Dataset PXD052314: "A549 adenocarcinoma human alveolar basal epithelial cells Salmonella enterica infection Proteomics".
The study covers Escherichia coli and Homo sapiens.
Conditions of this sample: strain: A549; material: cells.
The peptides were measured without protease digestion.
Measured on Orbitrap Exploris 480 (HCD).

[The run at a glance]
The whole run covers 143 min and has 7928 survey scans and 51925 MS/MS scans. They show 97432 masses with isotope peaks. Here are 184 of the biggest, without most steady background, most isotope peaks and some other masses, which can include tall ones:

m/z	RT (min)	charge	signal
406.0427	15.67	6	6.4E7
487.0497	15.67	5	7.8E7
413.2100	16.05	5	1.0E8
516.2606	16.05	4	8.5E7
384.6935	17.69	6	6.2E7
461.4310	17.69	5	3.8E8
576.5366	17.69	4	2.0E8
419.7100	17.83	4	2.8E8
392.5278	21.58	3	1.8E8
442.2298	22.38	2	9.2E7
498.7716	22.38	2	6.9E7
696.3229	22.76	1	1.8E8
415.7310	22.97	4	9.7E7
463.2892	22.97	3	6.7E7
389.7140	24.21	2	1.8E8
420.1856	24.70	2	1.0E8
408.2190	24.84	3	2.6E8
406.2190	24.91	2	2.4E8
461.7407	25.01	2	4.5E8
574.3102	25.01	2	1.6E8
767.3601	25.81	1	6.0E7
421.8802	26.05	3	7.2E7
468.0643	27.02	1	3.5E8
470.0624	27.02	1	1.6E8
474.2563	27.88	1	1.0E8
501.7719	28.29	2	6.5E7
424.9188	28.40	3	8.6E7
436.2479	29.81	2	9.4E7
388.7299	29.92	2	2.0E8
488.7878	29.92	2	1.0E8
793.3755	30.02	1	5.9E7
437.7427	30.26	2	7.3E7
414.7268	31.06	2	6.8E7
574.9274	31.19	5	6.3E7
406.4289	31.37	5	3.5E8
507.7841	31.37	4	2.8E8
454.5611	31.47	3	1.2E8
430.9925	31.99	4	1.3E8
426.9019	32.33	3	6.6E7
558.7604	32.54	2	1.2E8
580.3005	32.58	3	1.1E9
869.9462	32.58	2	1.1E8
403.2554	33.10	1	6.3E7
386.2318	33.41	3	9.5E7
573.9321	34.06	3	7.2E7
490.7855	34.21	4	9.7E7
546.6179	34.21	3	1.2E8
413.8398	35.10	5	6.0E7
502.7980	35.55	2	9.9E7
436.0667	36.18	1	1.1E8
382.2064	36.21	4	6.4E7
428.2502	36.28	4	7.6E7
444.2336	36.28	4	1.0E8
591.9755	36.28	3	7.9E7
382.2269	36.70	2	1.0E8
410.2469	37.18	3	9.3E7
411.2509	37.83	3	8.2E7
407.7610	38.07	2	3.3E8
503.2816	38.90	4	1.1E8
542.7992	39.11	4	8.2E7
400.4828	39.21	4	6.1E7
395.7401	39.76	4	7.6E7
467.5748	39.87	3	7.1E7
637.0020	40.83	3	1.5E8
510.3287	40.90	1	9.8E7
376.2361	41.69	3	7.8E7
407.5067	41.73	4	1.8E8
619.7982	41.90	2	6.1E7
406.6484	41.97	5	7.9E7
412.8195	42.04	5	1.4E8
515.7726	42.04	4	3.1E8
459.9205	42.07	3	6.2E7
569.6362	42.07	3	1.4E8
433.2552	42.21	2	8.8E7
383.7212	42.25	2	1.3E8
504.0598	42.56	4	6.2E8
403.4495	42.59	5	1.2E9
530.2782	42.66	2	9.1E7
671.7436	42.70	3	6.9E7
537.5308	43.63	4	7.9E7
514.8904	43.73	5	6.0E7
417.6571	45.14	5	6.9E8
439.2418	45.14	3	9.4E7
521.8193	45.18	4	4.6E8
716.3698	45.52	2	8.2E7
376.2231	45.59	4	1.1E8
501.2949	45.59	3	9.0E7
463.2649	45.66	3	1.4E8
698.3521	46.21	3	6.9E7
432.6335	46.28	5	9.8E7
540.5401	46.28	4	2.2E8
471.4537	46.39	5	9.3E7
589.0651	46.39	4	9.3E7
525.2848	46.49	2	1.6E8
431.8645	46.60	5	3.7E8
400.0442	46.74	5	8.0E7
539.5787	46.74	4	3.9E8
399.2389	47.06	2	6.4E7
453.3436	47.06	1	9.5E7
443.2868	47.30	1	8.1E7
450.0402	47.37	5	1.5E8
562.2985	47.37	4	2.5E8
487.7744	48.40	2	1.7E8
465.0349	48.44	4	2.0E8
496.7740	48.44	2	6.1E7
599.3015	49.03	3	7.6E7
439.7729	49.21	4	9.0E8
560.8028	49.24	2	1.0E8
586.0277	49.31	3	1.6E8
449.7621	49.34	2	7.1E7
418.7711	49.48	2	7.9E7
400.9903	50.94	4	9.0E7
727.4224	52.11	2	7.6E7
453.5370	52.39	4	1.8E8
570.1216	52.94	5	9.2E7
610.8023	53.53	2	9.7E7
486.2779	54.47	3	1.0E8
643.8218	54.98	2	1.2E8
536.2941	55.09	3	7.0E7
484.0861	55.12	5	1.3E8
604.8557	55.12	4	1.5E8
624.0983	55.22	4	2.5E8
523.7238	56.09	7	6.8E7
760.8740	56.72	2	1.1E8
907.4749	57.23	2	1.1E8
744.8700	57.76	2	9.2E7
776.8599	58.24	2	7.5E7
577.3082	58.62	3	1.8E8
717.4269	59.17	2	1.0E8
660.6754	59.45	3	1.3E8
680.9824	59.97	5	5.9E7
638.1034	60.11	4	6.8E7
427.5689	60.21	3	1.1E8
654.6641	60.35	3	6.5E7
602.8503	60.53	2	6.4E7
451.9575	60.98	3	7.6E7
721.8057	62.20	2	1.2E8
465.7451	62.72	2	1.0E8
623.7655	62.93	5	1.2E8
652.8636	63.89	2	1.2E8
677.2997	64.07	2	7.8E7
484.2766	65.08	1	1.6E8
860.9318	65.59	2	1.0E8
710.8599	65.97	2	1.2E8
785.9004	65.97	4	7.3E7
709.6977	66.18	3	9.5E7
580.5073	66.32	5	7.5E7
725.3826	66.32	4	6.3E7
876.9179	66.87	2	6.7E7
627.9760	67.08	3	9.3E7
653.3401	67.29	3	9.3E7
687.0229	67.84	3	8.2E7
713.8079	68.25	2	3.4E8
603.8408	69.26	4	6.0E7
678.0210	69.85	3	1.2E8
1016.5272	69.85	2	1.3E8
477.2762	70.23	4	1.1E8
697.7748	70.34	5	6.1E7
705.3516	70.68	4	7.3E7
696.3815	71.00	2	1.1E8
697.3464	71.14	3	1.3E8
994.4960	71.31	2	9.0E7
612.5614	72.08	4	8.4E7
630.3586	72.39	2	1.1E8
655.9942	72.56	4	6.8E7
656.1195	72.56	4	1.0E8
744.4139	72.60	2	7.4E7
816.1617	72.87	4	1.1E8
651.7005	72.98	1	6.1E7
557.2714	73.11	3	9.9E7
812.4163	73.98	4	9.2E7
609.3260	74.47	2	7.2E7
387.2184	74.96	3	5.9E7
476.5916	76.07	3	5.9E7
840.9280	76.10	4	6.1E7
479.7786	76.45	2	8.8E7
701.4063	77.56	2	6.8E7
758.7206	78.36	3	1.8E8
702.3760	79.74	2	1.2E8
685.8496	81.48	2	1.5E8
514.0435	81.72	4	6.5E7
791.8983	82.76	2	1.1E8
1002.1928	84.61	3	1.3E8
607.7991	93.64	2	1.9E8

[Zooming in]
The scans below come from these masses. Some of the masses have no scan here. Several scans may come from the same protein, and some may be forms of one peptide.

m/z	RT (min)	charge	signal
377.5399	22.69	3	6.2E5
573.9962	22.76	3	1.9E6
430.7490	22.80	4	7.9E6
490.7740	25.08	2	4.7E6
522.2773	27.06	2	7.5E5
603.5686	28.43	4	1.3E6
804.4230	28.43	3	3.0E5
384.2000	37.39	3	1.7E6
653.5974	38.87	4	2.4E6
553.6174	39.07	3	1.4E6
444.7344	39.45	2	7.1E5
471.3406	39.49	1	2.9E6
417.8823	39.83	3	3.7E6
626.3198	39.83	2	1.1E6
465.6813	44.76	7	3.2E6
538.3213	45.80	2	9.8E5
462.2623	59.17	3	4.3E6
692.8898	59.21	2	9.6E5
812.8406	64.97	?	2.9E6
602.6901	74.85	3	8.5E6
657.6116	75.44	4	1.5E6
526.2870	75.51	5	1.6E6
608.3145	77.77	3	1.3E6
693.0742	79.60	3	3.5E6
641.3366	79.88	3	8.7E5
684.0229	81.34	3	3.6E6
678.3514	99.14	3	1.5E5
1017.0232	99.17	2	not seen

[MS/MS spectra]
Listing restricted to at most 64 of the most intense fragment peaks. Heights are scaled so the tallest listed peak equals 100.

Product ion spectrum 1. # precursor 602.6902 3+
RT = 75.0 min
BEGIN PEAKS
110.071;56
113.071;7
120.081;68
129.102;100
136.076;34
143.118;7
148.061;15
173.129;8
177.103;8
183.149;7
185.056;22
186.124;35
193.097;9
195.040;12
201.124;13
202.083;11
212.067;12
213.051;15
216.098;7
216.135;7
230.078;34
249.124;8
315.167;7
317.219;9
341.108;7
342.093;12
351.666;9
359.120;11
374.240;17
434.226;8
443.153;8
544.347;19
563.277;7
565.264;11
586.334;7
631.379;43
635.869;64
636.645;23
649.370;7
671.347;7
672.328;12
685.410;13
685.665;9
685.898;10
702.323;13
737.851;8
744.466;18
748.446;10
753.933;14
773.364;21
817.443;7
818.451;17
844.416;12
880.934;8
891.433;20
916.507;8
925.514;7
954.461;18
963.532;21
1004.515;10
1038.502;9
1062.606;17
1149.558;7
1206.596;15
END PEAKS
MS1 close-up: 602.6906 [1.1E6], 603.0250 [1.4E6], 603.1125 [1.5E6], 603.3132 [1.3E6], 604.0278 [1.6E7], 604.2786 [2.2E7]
Fragment assignments: imm(Y) = 136.076, y3 = 317.219, y4 = 374.240, y6 = 544.347, y7 = 631.379, b5 = 649.370, y8 = 744.466, b6 = 748.446, b9 = 963.532, b10 = 1062.606
Proposed peptides:
1) MKYILVTGGVISGIGKGI (fairly high)
Protein: CTP synthase 1 (CTPS1, P17812) (or a close relative)

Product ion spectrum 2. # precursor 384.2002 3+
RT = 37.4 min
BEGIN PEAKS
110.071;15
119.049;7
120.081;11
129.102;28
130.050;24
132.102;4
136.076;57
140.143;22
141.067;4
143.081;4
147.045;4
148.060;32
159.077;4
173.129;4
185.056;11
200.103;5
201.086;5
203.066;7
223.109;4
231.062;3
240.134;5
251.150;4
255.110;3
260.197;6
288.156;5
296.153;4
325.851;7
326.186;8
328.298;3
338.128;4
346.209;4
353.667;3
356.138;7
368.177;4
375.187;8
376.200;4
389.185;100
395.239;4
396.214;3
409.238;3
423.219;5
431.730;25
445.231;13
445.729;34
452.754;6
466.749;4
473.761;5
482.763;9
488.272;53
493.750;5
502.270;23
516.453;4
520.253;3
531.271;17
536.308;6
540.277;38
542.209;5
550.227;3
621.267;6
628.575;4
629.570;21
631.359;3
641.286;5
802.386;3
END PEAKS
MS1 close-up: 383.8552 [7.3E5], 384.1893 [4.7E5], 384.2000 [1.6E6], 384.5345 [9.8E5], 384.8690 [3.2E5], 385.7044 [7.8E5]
Fragment assignments: y1-H2O = 130.050, imm(Y) = 136.076, y1 = 148.060, a2 = 159.077, b6++ = 389.185, b7++ = 445.729, y7-H2O++ = 473.761, y7++ = 482.763, b8++ = 502.270, y8-H2O++ = 531.271, y8++ = 540.277, int. DRYD = 550.227, b5 = 621.267
Proposed peptides:
1) ADRYDRLLE (high)
Protein: CTP synthase 1 (CTPS1, P17812)

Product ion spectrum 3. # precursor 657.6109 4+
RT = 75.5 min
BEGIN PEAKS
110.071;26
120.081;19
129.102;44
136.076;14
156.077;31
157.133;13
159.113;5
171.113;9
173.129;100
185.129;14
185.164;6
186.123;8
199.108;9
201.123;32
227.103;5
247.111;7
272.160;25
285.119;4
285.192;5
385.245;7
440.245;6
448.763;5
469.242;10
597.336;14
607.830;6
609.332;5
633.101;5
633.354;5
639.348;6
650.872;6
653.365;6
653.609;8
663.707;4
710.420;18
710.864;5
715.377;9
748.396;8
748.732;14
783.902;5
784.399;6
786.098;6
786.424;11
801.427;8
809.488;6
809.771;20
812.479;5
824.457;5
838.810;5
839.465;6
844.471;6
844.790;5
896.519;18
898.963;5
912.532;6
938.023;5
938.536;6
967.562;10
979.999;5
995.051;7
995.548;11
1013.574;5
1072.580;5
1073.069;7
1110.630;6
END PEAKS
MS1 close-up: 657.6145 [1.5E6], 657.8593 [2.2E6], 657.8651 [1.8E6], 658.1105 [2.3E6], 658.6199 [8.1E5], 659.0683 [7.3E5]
Fragment assignments: imm(H) = 110.071, imm(F) = 120.081, imm(Y) = 136.076, y1 = 156.077, int. IA-CO = 157.133, a2 = 173.129, int. IA = 185.129, int. GK = 186.123, b2 = 201.123, b3 = 272.160, y2 = 285.119, int. VGK = 285.192, b4 = 385.245, y8++ = 448.763, y4 = 469.242, y5 = 597.336, y11++ = 609.332, y6 = 710.420, y19+++ = 715.377, y20+++ = 748.396, y20+++ isotope = 748.732, y14++ = 783.902, y14++ isotope = 784.399, y21+++ = 786.098, y7 = 809.488, y22+++ = 809.771, y8 = 896.519, y9 = 967.562, y17++ = 979.999
Proposed peptides:
1) SIALVGKYTKFSDSYASVIKALEH (fairly high)
Protein: CTP synthase 1 (CTPS1, P17812)

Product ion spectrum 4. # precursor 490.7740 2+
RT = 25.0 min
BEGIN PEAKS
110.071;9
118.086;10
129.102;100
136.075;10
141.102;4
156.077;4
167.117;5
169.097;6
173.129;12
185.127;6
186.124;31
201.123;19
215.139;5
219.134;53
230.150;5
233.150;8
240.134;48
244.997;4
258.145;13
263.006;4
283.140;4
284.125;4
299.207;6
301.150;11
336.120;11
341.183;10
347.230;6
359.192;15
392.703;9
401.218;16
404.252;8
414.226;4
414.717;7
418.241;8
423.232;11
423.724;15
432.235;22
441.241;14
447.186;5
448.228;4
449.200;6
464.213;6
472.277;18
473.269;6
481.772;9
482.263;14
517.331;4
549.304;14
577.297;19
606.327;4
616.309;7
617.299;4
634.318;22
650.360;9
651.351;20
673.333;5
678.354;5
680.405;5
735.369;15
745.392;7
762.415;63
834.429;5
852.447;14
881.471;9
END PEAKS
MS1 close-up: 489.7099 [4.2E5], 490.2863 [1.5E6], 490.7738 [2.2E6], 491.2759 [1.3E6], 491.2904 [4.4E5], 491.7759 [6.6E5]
Fragment assignments: y1 = 118.086, imm(Y) = 136.075, b2-NH3 = 169.097, b2 = 186.124, y2-H2O = 201.123, y2 = 219.134, int. KT = 230.150, b3-H2O = 283.140, b3-NH3 = 284.125, int. LGK = 299.207, b3 = 301.150, int. GDY = 336.120, y3 = 347.230, y4 = 404.252, b8-H2O++ = 423.232, b8-NH3++ = 423.724, b8++ = 432.235, b4-NH3 = 447.186, int. GDYL = 449.200, b4 = 464.213, precursor-H2O++ = 481.772, precursor-NH3++ = 482.263, y5 = 517.331, a5 = 549.304, b5 = 577.297, a6 = 606.327, b6-H2O = 616.309, b6-NH3 = 617.299, b6 = 634.318, y6 = 680.405, b7-NH3 = 745.392, b7 = 762.415, y8-H2O = 834.429, y8 = 852.447
Proposed peptides:
1) KGDYLGKTV (high)
Protein: CTP synthase 1 (CTPS1, P17812)

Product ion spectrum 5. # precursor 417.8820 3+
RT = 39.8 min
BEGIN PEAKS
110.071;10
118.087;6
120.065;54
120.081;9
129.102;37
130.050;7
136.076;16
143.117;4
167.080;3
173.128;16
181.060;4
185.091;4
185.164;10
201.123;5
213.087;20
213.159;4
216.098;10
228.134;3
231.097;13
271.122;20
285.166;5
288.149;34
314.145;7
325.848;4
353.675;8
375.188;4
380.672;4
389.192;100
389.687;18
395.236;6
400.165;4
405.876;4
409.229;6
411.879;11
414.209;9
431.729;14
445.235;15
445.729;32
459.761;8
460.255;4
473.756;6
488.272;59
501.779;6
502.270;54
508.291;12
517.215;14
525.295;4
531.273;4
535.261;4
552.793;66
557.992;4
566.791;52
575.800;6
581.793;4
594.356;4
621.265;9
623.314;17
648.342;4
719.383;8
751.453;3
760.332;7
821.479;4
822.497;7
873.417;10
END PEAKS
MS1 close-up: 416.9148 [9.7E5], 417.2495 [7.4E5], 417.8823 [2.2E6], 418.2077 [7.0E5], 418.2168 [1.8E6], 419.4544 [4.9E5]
Relative to scan 2, the neutral mass is about 101.05 Da heavier. Recurring here: scan 2's b5, b7++ and b8++.
Fragment assignments: y1 = 120.065, imm(Y) = 136.076, y2-H2O = 231.097, b6-NH3++ = 380.672, precursor-H2O+++ = 411.879, b7++ = 445.729, b8++ = 502.270, b9++ = 566.791, y9-H2O++ = 581.793, b5 = 621.265, b6-NH3 = 760.332, b7-NH3 = 873.417
Proposed peptides:
1) ADRYDRLLET (high)
Protein: CTP synthase 1 (CTPS1, P17812)

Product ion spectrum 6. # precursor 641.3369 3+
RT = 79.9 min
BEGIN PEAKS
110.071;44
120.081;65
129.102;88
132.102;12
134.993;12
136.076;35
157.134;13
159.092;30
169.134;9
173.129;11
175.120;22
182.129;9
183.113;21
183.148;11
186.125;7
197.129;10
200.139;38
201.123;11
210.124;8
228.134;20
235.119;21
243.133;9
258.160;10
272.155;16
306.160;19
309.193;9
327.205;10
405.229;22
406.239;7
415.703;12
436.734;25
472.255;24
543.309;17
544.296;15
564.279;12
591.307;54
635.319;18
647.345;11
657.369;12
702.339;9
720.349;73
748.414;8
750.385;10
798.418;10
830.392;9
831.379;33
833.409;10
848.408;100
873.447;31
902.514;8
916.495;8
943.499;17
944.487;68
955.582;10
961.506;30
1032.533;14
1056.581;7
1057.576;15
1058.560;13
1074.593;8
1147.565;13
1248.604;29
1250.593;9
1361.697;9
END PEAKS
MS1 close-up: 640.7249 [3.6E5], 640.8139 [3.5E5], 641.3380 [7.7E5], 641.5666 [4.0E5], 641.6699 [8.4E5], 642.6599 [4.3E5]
Fragment assignments: imm(H) = 110.071, imm(W) = 159.092, int. VP-CO = 169.134, y1 = 175.120, int. VP = 197.129, a2 = 200.139, b2-H2O = 210.124, b2 = 228.134, int. PH = 235.119, b5-H2O++ = 272.155, y2 = 306.160, b3-H2O = 309.193, b3 = 327.205, y3 = 405.229, b4-H2O = 406.239, y6-H2O++ = 415.703, b8-H2O++ = 436.734, b9-H2O++ = 472.255, b5-H2O = 543.309, b5-NH3 = 544.296, int. PHITD = 564.279, y4 = 591.307, int. PHITDA = 635.319, b6-NH3 = 657.369, y5-H2O = 702.339, y5 = 720.349, b13-H2O++ = 750.385, y6-H2O = 830.392, y6-NH3 = 831.379, y6 = 848.408, b8-NH3 = 873.447, b9-H2O = 943.499, b9-NH3 = 944.487, b9 = 961.506, y8 = 1032.533, b10-H2O = 1056.581, b10-NH3 = 1057.576, b10 = 1074.593, y9 = 1147.565, y10 = 1248.604, y11 = 1361.697
Proposed peptides:
1) QVVPHITDAIQEWVMR (high)
Protein: CTP synthase 1 (CTPS1, P17812)

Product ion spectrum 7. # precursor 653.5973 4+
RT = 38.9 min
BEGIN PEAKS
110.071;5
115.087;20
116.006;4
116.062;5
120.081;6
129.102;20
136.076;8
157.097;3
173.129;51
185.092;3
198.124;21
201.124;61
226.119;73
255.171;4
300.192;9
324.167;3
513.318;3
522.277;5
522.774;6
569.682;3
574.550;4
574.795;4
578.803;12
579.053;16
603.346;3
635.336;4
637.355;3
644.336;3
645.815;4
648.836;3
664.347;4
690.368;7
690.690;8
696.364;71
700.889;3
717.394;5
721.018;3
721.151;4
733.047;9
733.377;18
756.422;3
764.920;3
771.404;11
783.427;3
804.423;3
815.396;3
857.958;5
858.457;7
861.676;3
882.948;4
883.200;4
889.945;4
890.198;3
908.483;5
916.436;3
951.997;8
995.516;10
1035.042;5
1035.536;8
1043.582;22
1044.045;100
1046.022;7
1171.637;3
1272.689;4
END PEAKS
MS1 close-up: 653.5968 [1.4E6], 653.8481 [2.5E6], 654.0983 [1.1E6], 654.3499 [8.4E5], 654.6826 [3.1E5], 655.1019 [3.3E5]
Fragment assignments: int. PS-CO = 157.097, a2 = 173.129, int. PS = 185.092, int. PQ-CO = 198.124, b2 = 201.124, int. PQ = 226.119, b3 = 300.192, y9++ = 522.277, y9++ isotope = 522.774, y21++++ = 578.803, y21++++ isotope = 579.053, y5 = 603.346, y19+++ = 696.364, y12++ = 700.889, y6 = 717.394, y13-NH3++ = 756.422, y13++ = 764.920, y21+++ = 771.404, y22+++ = 804.423, y15++ = 857.958, y15++ isotope = 858.457, y16++ = 908.483, y17++ = 951.997, y18++ = 995.516, y19-H2O++ = 1035.042, y19-NH3++ = 1035.536, y19++ = 1044.045, y10 = 1171.637, y11 = 1272.689
Proposed peptides:
1) SLVPQPSSTGEQKTKPTQNSVREL (high)
Protein: CTP synthase 1 (CTPS1, P17812)

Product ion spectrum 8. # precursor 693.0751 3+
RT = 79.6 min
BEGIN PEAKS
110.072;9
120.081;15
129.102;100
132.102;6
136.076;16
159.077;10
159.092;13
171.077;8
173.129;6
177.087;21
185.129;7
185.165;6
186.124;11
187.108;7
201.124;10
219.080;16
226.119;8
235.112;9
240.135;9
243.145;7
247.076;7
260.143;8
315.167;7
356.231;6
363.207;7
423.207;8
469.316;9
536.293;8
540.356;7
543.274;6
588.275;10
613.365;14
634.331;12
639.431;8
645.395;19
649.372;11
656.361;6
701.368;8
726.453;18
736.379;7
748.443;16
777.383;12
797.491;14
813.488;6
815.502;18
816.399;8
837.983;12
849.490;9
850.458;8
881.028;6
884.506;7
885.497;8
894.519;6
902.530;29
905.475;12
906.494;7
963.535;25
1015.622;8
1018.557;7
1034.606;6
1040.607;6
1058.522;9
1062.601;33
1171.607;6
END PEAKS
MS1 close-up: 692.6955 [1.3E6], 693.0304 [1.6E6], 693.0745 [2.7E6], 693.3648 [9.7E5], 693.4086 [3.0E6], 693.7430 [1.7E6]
Against scan 1, the neutral mass is about 271.15 Da heavier. The peaks in common include scan 1's b5, b6, b9 and b10. Moved by the same mass: that scan's y4 to 645.395 (y7 here), y6 to 815.502 (y9 here), y7 to 902.530 (y10 here), y8 to 1015.622 (y11 here).
Fragment assignments: imm(Y) = 136.076, y2-H2O = 159.077, y2 = 177.087, int. GKG = 243.145, b2 = 260.143, int. VTGG = 315.167, int. GIGK = 356.231, b3 = 423.207, b4 = 536.293, y7 = 645.395, b5 = 649.372, b6 = 748.443, y9-H2O = 797.491, y9 = 815.502, b17++ = 837.983, b7 = 849.490, y10-NH3 = 885.497, b18++ = 894.519, y10 = 902.530, b9 = 963.535, y11 = 1015.622, a10 = 1034.606, b10 = 1062.601
Proposed peptides:
1) MKYILVTGGVISGIGKGIIAS (high)
Protein: CTP synthase 1 (CTPS1, P17812) (or a close relative)
Likely also present: DMNKVLDLELKGDIEKCL (3+), giving y1 = 132.102, y2 = 235.112, b2 = 247.076, y3 = 363.207, b6 = 701.368, y7 = 777.383, y8 = 905.475, y9 = 1018.557, b9 = 1058.522, b10 = 1171.607

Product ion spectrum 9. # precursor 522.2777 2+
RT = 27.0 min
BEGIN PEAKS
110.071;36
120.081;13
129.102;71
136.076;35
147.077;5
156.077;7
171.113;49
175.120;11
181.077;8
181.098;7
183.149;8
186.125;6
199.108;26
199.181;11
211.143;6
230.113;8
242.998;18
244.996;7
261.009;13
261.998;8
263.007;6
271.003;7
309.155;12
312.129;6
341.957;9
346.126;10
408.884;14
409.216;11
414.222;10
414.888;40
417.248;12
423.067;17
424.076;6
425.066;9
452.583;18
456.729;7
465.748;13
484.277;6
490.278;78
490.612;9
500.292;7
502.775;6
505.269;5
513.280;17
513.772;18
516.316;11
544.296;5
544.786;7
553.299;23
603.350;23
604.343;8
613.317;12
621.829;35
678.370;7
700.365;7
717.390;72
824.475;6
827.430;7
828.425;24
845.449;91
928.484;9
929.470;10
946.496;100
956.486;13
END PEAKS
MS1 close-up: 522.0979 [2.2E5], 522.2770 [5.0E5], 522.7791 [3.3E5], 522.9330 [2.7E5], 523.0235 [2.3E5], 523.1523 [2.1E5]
Fragment assignments: a2 = 171.113, b2-H2O = 181.098, b2 = 199.108, int. TQ = 230.113, b3-H2O = 309.155, y7-H2O++ = 414.222, y3 = 417.248, b8++ = 456.729, y4 = 516.316, y5 = 603.350, y6-NH3 = 700.365, y6 = 717.390, y7-H2O = 827.430, y7-NH3 = 828.425, y7 = 845.449, y8-H2O = 928.484, y8-NH3 = 929.470, y8 = 946.496
Proposed peptides:
1) PTQNSVREL (high)
Protein: CTP synthase 1 (CTPS1, P17812)

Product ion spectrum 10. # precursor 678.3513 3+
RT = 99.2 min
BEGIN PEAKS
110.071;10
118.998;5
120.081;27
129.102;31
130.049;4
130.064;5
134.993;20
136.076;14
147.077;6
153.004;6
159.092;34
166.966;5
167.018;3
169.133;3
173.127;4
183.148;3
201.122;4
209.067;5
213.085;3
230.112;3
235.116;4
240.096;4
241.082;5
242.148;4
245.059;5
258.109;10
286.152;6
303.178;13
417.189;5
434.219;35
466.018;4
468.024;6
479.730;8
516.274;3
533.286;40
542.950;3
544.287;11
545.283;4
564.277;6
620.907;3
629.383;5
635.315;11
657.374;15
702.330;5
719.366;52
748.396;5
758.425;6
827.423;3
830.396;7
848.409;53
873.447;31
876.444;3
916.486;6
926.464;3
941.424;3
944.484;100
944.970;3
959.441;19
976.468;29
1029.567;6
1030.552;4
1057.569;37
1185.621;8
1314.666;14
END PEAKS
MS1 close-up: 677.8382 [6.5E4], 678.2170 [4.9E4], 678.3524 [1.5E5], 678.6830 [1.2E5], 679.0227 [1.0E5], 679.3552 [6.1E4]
Fragment assignments: imm(H) = 110.071, y1-NH3 = 130.049, y1 = 147.077, imm(W) = 159.092, int. QE-CO = 230.112, int. QE-H2O = 240.096, int. IQ = 242.148, int. QE = 258.109, y2-NH3 = 286.152, y2 = 303.178, y3-NH3 = 417.189, y3 = 434.219, y7-H2O++ = 479.730, y4 = 533.286, b5 = 544.287, y8++ = 545.283, int. PHITD = 564.277, int. PHITDA = 635.315, b6 = 657.374, y5 = 719.366, b7 = 758.425, y6-H2O = 830.396, y6 = 848.409, b8 = 873.447, a9 = 916.486, b9 = 944.484, y7-NH3 = 959.441, y7 = 976.468, a10 = 1029.567, b10 = 1057.569, b11 = 1185.621, b12 = 1314.666
Proposed peptides:
1) [Gln->pyro-Glu]-QVVPHITDAIQEWVMRQ (fairly high)
Protein: CTP synthase 1 (CTPS1, P17812)

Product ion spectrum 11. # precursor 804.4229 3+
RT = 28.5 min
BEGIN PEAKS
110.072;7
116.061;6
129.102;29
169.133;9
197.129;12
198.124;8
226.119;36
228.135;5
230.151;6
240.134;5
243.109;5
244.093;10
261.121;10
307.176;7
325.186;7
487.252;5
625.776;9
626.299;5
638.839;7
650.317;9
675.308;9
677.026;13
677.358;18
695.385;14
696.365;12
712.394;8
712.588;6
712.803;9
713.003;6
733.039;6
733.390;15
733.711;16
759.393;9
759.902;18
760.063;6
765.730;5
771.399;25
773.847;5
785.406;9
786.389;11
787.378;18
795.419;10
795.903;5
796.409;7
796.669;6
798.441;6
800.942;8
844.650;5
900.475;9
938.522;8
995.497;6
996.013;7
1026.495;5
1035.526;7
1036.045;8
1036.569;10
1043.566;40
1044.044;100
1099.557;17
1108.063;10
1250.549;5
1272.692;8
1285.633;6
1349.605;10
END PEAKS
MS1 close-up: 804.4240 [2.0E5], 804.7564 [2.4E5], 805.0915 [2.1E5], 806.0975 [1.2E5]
Compared with scan 7, the neutral mass is about 200.11 Da lighter. Shared peaks include scan 7's y11, y18++, y19++, y19+++ and y21+++.
Fragment assignments: a2 = 169.133, b2 = 197.129, b3-H2O = 307.176, b3 = 325.186, int. EQKT = 487.252, y19+++ = 696.365, b14++ = 733.390, y21+++ = 771.399, y18++ = 995.497, y19-NH3++ = 1035.526, y9 = 1043.566, y19++ = 1044.044, y20-NH3++ = 1099.557, y20++ = 1108.063, y11 = 1272.692
Proposed peptides:
1) VPQPSSTGEQKTKPTQNSVREL (fairly high)
Protein: CTP synthase 1 (CTPS1, P17812)

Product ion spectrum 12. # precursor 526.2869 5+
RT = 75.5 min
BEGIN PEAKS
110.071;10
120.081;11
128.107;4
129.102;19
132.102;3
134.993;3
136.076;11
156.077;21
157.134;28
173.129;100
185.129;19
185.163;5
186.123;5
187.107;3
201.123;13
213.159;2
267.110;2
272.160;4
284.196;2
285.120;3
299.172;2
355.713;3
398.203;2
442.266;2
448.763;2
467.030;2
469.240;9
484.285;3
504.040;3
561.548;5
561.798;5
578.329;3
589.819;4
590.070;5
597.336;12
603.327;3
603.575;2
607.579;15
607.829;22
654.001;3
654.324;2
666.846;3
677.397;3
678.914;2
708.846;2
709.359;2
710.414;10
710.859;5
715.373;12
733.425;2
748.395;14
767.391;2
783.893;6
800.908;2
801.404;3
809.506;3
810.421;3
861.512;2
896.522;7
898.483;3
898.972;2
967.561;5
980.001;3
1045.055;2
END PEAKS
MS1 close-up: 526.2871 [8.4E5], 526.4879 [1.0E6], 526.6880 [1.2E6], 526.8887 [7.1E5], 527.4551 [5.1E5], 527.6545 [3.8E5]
The same neutral mass as scan 3, at another charge and at about the same time. Shared peaks include scan 3's y6, y8, y8++, y9, y14++, y17++, y19+++ and y20+++.
Fragment assignments: imm(H) = 110.071, imm(F) = 120.081, imm(Y) = 136.076, y1 = 156.077, int. IA-CO = 157.134, a2 = 173.129, int. IA = 185.129, int. LV-CO = 185.163, int. GK = 186.123, int. SV = 187.107, b2 = 201.123, int. LV = 213.159, y2-H2O = 267.110, b3 = 272.160, int. ALV = 284.196, y2 = 285.120, y5++ = 299.172, y6++ = 355.713, y3 = 398.203, int. KALE = 442.266, y8++ = 448.763, y4 = 469.240, y9++ = 484.285, y5 = 597.336, y12++ = 666.846, y6 = 710.414, y19+++ = 715.373, y20+++ = 748.395, y14++ = 783.893, y8 = 896.522, y9 = 967.561, y17++ = 980.001
Proposed peptides:
1) SIALVGKYTKFSDSYASVIKALEH (high)
Protein: CTP synthase 1 (CTPS1, P17812)

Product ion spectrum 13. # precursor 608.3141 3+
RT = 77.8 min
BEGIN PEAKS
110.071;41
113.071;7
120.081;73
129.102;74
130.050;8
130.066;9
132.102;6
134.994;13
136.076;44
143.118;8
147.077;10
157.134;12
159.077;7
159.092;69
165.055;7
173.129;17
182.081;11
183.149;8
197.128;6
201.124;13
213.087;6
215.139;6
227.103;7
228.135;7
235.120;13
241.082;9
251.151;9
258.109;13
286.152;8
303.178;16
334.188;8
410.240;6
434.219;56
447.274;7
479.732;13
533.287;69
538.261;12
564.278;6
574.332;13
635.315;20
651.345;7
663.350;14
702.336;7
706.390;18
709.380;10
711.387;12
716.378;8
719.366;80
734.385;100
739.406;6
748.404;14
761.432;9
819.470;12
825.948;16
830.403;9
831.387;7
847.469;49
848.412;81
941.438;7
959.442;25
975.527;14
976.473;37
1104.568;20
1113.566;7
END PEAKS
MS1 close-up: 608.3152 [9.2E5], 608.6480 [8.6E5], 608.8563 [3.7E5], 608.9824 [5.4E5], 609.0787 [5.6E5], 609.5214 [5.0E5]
Compared with scan 10, the neutral mass is about 210.11 Da lighter. Shared peaks include that scan's y1, y2, y3, y4, y5, y6 and y7. Shifted by that mass: scan 10's b8 to 663.350 (b6 here), b9 to 734.385 (b7 here), b10 to 847.469 (b8 here), b11 to 975.527 (b9 here), b12 to 1104.568 (b10 here).
Fragment assignments: imm(H) = 110.071, y1-NH3 = 130.050, y1 = 147.077, imm(W) = 159.092, b2 = 197.128, int. IT = 215.139, int. PH = 235.120, int. HI = 251.151, int. QE = 258.109, y2-NH3 = 286.152, y2 = 303.178, b3 = 334.188, y3 = 434.219, b4 = 447.274, y7-H2O++ = 479.732, y4 = 533.287, int. PHITD = 564.278, int. PHITDA = 635.315, b6 = 663.350, y5-NH3 = 702.336, a7 = 706.390, b7-H2O = 716.378, y5 = 719.366, b7 = 734.385, a8 = 819.470, y6-H2O = 830.403, y6-NH3 = 831.387, b8 = 847.469, y6 = 848.412, y7-NH3 = 959.442, b9 = 975.527, y7 = 976.473, b10 = 1104.568
Proposed peptides:
1) VPHITDAIQEWVMRQ (high)
Protein: CTP synthase 1 (CTPS1, P17812)

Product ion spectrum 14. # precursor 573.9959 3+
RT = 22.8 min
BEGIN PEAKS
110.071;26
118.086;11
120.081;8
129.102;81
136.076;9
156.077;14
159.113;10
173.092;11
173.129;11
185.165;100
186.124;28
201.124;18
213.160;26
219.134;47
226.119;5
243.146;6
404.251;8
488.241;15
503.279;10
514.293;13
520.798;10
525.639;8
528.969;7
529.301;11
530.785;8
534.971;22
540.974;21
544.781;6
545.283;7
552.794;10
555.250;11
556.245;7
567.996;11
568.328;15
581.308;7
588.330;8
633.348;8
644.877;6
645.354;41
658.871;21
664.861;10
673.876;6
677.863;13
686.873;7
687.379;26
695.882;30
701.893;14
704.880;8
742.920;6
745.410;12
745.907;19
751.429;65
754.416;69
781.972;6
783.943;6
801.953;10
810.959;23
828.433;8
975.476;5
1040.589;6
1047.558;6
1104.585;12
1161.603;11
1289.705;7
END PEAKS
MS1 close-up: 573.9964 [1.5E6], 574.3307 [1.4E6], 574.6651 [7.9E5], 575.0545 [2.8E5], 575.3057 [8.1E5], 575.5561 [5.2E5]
Relative to scan 4, this peptide measures about 739.43 Da heavier. Shared peaks include scan 4's y1, y2 and y4. Shifted by that mass, divided by the ion's charge: scan 4's b3 to 1040.589 (b9 here), b8++ to 801.953 (b14++ here).
Fragment assignments: y1 = 118.086, imm(Y) = 136.076, a2 = 185.165, int. KG = 186.124, y2-H2O = 201.124, b2 = 213.160, y2 = 219.134, int. NK = 243.146, y4 = 404.251, y13+++ = 503.279, b9++ = 520.798, y14+++ = 540.974, precursor-H2O+++ = 567.996, precursor-H2O+++ isotope = 568.328, y11++ = 633.348, b11++ = 658.871, b12++ = 687.379, b13-NH3++ = 742.920, y13-H2O++ = 745.410, y13-NH3++ = 745.907, b13++ = 751.429, y13++ = 754.416, b14++ = 801.953, y14++ = 810.959, b9 = 1040.589
Proposed peptides:
1) VINKERKGDYLGKTV (high)
Protein: CTP synthase 1 (CTPS1, P17812)

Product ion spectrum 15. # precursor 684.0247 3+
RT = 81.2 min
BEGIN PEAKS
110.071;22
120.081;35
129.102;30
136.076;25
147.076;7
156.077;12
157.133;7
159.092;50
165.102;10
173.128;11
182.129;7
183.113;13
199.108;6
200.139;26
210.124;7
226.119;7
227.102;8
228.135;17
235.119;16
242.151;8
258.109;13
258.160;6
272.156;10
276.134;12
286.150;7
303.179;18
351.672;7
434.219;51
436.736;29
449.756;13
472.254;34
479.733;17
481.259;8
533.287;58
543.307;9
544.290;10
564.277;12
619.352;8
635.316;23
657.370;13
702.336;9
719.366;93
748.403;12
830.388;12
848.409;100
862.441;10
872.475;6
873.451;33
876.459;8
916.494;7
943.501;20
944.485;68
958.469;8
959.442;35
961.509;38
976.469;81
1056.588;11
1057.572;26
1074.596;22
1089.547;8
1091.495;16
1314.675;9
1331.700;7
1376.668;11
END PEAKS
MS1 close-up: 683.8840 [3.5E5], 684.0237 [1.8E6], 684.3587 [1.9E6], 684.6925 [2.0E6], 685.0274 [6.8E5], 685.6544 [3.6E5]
Against scan 10, the neutral mass is about 17.02 Da heavier. Shared peaks include scan 10's y1, y2, y3, y4, y5, y6 and y7. Shifted by that mass: scan 10's b9 to 961.509, b10 to 1074.596, b12 to 1331.700.
Fragment assignments: imm(H) = 110.071, y1 = 147.076, imm(W) = 159.092, a2 = 200.139, b2-H2O = 210.124, b2 = 228.135, int. PH = 235.119, int. IQ = 242.151, int. QE = 258.109, b5-H2O++ = 272.156, y2-NH3 = 286.150, y2 = 303.179, y5-NH3++ = 351.672, y3 = 434.219, b8-H2O++ = 436.736, b9-H2O++ = 472.254, y7-H2O++ = 479.733, b9++ = 481.259, y4 = 533.287, b5-H2O = 543.307, b5-NH3 = 544.290, int. PHITD = 564.277, int. PHITDA = 635.316, b6-NH3 = 657.370, y5-NH3 = 702.336, y5 = 719.366, y6 = 848.409, y14++ = 862.441, b8-NH3 = 873.451, b9-H2O = 943.501, b9-NH3 = 944.485, y7-NH3 = 959.442, b9 = 961.509, y7 = 976.469, b10-H2O = 1056.588, b10-NH3 = 1057.572, b10 = 1074.596, y8 = 1089.547, b12-NH3 = 1314.675, b12 = 1331.700, y11 = 1376.668
Proposed peptides:
1) QVVPHITDAIQEWVMRQ (high)
Protein: CTP synthase 1 (CTPS1, P17812)

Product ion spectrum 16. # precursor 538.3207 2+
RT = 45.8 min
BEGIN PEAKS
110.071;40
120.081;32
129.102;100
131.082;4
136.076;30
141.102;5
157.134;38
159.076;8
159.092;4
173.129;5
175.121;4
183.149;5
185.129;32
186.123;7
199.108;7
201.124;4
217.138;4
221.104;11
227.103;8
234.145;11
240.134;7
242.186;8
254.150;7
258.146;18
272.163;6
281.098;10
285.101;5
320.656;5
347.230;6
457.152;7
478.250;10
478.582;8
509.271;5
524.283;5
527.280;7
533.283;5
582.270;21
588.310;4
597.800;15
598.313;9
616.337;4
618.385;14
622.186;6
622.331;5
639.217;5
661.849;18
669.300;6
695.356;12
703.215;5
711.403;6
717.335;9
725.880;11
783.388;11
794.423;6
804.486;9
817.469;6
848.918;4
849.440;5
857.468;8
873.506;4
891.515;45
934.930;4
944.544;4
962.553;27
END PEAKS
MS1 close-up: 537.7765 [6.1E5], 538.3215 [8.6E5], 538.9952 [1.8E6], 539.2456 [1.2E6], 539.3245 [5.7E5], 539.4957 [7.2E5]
Fragment assignments: a2 = 157.134, b2 = 185.129, y2 = 234.145, int. VGT-H2O = 240.134, b3-H2O = 254.150, int. VGT = 258.146, b3 = 272.163, y3 = 347.230, b7-H2O = 598.313, b7 = 616.337, y6 = 618.385, b8-H2O = 711.403, y8 = 804.486, y9-H2O = 873.506, y9 = 891.515, y10-H2O = 944.544, y10 = 962.553
Proposed peptides:
1) IASSVGTILKS (high)
Protein: CTP synthase 1 (CTPS1, P17812)
Likely also present: M[Oxidation]HGDMDQKERDVIMREF (4+), giving b2 = 285.101, b4 = 457.152, y4 = 582.270, y5 = 695.356, b6 = 703.215, y6 = 794.423

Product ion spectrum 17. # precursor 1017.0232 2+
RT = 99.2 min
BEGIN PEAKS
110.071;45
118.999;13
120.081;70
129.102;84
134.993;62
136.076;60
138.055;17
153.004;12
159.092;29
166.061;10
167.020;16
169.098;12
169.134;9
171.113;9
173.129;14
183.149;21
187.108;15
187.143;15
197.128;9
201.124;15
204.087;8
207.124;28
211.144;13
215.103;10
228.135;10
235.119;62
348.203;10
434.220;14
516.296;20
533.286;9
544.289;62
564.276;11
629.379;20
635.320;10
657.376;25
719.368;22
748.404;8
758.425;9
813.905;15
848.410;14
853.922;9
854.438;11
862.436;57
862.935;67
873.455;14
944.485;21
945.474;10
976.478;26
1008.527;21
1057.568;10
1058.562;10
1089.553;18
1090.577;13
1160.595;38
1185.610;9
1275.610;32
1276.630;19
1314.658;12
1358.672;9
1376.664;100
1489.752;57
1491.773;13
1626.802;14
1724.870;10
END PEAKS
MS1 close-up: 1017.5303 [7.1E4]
The same neutral mass as scan 10, in a different charge state and at about the same time. The peaks in common include that scan's b10, b11, b12, y3, y4, y5, y6 and y7.
Fragment assignments: imm(H) = 110.071, imm(W) = 159.092, int. VP-CO = 169.134, int. VP = 197.128, int. PH-CO = 207.124, int. PH = 235.119, int. PHI = 348.203, y3 = 434.220, a5 = 516.296, y4 = 533.286, b5 = 544.289, int. PHITD = 564.276, a6 = 629.379, int. PHITDA = 635.320, b6 = 657.376, y5 = 719.368, b7 = 758.425, y13++ = 813.905, y6 = 848.410, y14-NH3++ = 853.922, y14++ = 862.436, y14++ isotope = 862.935, b8 = 873.455, b9 = 944.485, y7 = 976.478, b10 = 1057.568, b10 isotope = 1058.562, y8 = 1089.553, y9 = 1160.595, b11 = 1185.610, y10 = 1275.610, b12 = 1314.658, y11-H2O = 1358.672, y11 = 1376.664, y12 = 1489.752, y13 = 1626.802
Proposed peptides:
1) [Gln->pyro-Glu]-QVVPHITDAIQEWVMRQ (fairly high)
Protein: CTP synthase 1 (CTPS1, P17812)

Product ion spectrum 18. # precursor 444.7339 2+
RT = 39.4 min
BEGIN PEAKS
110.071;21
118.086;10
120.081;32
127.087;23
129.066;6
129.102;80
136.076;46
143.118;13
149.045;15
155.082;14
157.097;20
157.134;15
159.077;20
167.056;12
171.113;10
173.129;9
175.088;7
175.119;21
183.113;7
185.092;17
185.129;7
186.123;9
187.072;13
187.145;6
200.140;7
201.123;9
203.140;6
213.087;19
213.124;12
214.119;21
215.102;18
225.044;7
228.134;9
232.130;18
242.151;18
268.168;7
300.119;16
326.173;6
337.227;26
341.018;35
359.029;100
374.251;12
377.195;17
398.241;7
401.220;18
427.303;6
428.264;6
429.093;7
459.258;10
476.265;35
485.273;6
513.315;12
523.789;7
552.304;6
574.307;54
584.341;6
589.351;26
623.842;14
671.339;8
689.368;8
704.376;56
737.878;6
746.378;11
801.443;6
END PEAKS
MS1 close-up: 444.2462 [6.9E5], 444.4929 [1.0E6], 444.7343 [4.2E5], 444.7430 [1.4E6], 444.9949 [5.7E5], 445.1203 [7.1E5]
Fragment assignments: a2 = 157.097, y1 = 175.119, b2 = 185.092, b3 = 300.119, int. PDL = 326.173, y3 = 377.195, y7++ = 401.220, y4 = 476.265, y5 = 589.351, y6 = 704.376
Proposed peptides:
1) SPDLVVCR (high)
Protein: CTP synthase 1 (CTPS1, P17812)

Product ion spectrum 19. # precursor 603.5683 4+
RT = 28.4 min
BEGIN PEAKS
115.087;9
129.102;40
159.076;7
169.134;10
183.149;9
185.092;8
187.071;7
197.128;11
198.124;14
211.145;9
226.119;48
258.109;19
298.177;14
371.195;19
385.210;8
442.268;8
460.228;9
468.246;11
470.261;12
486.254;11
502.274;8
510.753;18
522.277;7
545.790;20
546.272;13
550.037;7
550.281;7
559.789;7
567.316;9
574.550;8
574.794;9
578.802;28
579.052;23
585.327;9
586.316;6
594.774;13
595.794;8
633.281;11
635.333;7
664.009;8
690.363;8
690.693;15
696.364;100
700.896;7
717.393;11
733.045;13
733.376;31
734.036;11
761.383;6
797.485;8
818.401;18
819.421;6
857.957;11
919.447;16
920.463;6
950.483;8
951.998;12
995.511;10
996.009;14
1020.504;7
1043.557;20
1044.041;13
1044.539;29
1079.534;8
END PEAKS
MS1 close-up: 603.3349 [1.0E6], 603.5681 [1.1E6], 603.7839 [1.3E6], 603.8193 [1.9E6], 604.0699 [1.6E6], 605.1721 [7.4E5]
Same neutral mass as scan 11, at another charge and at about the same time. Recurring here: scan 11's b2, y9, y18++, y19++ and y19+++.
Fragment assignments: a2 = 169.134, b2 = 197.128, y9++ = 522.277, y21++++ = 578.802, y21++++ isotope = 579.052, y18+++ = 664.009, y19+++ = 696.364, y12++ = 700.896, y6 = 717.393, y15++ = 857.957, y17++ = 951.998, y18++ = 995.511, y18++ isotope = 996.009, y9 = 1043.557, y19++ = 1044.041, y19++ isotope = 1044.539
Proposed peptides:
1) VPQPSSTGEQKTKPTQNSVREL (fairly high)
Protein: CTP synthase 1 (CTPS1, P17812)

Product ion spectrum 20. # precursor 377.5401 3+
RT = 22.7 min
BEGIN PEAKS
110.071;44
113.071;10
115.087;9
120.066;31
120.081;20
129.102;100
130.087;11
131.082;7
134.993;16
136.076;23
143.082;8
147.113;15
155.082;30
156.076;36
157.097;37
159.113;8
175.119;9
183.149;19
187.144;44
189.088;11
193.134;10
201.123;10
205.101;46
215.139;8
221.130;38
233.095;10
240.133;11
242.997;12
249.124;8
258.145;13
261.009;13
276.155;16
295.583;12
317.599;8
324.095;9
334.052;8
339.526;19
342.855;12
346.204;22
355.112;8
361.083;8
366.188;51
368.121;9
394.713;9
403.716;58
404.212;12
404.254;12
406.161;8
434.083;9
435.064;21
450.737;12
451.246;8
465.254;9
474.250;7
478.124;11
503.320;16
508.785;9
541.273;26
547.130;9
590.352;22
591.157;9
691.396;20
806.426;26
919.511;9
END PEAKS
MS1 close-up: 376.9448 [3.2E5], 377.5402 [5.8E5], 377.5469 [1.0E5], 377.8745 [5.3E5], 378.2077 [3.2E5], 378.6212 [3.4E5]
Fragment assignments: y1-H2O = 129.102, y1-NH3 = 130.087, y1 = 147.113, y2-H2O = 258.145, y2 = 276.155, y9+++ = 339.526, y6++ = 346.204, y7-H2O++ = 394.713, y7++ = 403.716, y3 = 404.254, y4 = 503.320, y9++ = 508.785, y5 = 590.352, y6 = 691.396, y7 = 806.426, y8 = 919.511
Proposed peptides:
1) NPLDTSVKEK (high)
Protein: CTP synthase 1 (CTPS1, P17812)

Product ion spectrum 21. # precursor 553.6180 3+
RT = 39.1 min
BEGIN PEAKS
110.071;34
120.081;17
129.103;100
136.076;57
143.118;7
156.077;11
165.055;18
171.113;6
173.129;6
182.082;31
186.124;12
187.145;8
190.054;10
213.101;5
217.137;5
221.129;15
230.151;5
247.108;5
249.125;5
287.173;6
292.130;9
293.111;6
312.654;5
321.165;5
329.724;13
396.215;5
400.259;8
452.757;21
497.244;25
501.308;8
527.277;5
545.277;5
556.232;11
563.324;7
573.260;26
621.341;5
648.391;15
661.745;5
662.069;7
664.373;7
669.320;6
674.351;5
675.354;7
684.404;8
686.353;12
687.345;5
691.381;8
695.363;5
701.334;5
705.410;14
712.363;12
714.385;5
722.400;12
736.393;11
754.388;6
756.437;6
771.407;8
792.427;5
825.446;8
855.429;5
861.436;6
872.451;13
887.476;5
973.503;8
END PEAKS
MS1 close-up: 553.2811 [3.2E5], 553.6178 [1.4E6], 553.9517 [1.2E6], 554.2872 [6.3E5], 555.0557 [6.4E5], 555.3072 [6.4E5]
Fragment assignments: imm(Y) = 136.076, y1 = 182.082, b2 = 230.151, int. TGK = 287.173, y2-H2O = 292.130, y2-NH3 = 293.111, int. TGKI = 400.259, b5-NH3 = 556.232, b5 = 573.260, b6-NH3 = 669.320, b12++ = 675.354, b6 = 686.353, y5 = 714.385, y6-NH3 = 754.388, y6 = 771.407, y7-NH3 = 855.429, y7 = 872.451, y8 = 973.503
Proposed peptides:
1) TKDNNLTTGKIYQY (high)
Protein: CTP synthase 1 (CTPS1, P17812)

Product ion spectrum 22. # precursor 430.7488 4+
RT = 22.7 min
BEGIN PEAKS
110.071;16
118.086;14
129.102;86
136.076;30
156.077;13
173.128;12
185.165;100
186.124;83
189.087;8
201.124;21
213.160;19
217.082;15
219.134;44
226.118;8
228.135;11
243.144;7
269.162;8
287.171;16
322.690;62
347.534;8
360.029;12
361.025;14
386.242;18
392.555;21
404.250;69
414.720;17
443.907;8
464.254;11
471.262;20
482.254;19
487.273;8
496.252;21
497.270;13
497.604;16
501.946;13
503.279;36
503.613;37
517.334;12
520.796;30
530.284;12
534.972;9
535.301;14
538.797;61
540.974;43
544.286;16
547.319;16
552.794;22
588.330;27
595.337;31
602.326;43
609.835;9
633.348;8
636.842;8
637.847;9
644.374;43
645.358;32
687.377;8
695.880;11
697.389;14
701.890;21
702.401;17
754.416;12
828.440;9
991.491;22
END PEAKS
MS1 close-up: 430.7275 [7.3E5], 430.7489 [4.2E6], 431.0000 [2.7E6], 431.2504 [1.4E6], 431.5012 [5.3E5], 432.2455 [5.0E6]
Same neutral mass as scan 14, at another charge and at about the same time. Recurring here: that scan's b12++, y1, y2, y4, y11++, y13++, y13+++ and y14+++.
Fragment assignments: y1 = 118.086, imm(Y) = 136.076, a2 = 185.165, y2-H2O = 201.124, b2 = 213.160, y2 = 219.134, int. GKT-H2O = 269.162, int. GKT = 287.171, b9+++ = 347.534, y4-H2O = 386.242, y4 = 404.250, y13+++ = 503.279, y13+++ isotope = 503.613, y5 = 517.334, b9++ = 520.796, b14+++ = 534.972, y14+++ = 540.974, b10++ = 602.326, y11++ = 633.348, b12++ = 687.377, y12++ = 697.389, y13++ = 754.416
Proposed peptides:
1) VINKERKGDYLGKTV (high)
Protein: CTP synthase 1 (CTPS1, P17812)

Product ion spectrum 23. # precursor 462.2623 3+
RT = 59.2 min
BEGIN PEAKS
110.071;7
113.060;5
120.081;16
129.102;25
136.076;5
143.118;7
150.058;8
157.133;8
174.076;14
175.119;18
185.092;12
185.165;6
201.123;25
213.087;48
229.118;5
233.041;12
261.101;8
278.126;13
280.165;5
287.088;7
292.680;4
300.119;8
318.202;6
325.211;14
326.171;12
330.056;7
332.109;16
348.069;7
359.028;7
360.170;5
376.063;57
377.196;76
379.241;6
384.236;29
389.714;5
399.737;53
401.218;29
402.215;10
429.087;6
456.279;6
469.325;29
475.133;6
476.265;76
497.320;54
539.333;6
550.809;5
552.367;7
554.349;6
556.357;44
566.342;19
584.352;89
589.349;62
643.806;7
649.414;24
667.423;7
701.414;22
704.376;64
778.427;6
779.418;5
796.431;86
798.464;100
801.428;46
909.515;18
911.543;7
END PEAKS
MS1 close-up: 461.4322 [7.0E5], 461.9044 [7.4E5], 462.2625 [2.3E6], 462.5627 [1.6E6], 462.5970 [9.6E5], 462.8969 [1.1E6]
Compared with scan 18, the neutral mass is about 496.31 Da heavier. Recurring here: scan 18's y1, y3, y4, y5, y6 and y7++. Moved by the same mass: that scan's b3 to 796.431 (b8 here).
Fragment assignments: y1 = 175.119, int. SP = 185.092, int. LS = 201.123, int. PD = 213.087, int. DL = 229.118, y2-NH3 = 261.101, y2 = 278.126, b6++ = 292.680, int. SPD = 300.119, int. PDL = 326.171, y3-NH3 = 360.170, y3 = 377.196, b4 = 384.236, b8-H2O++ = 389.714, y7++ = 401.218, a5 = 469.325, y4 = 476.265, b5 = 497.320, a6 = 556.357, b6-H2O = 566.342, b6 = 584.352, y5 = 589.349, y6 = 704.376, b8-H2O = 778.427, b8 = 796.431, y7 = 801.428, b9 = 909.515
Proposed peptides:
1) RGLGLSPDLVVCR (high)
Protein: CTP synthase 1 (CTPS1, P17812)

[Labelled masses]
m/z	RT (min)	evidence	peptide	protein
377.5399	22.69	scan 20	NPLDTSVKEK	CTPS1
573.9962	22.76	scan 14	VINKERKGDYLGKTV	CTPS1
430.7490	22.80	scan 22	VINKERKGDYLGKTV	CTPS1
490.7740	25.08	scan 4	KGDYLGKTV	CTPS1
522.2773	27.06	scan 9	PTQNSVREL	CTPS1
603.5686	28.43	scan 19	VPQPSSTGEQKTKPTQNSVREL	CTPS1
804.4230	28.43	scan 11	VPQPSSTGEQKTKPTQNSVREL	CTPS1
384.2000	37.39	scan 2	ADRYDRLLE	CTPS1
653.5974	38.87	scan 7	SLVPQPSSTGEQKTKPTQNSVREL	CTPS1
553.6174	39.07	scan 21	TKDNNLTTGKIYQY	CTPS1
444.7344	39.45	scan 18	SPDLVVCR	CTPS1
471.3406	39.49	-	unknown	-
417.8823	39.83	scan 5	ADRYDRLLET	CTPS1
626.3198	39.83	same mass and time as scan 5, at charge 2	ADRYDRLLET	CTPS1
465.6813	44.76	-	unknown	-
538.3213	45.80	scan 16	IASSVGTILKS	CTPS1
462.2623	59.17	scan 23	RGLGLSPDLVVCR	CTPS1
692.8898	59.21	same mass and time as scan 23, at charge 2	RGLGLSPDLVVCR	CTPS1
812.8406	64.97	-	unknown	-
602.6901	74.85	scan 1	MKYILVTGGVISGIGKGI	CTPS1 (or a close relative)
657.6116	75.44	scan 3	SIALVGKYTKFSDSYASVIKALEH	CTPS1
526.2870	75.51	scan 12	SIALVGKYTKFSDSYASVIKALEH	CTPS1
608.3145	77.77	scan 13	VPHITDAIQEWVMRQ	CTPS1
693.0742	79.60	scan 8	MKYILVTGGVISGIGKGIIAS	CTPS1 (or a close relative)
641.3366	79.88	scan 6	QVVPHITDAIQEWVMR	CTPS1
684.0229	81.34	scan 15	QVVPHITDAIQEWVMRQ	CTPS1
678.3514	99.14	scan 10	[Gln->pyro-Glu]-QVVPHITDAIQEWVMRQ	CTPS1
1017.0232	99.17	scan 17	[Gln->pyro-Glu]-QVVPHITDAIQEWVMRQ	CTPS1

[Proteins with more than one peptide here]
- Scans 1, 2, 3, 4, 5, 6, 7, 8, 9, 10, 11, 12, 13, 14, 15, 16, 17, 18, 19, 20, 21, 22 and 23: 18 peptides of CTP synthase 1 (CTPS1, P17812). These scans cover residues 1-29, 83-128, 181-217, 220-229, 289-298 and 300-323 of its 591 residues. 2 of the peptides could also come from a close relative.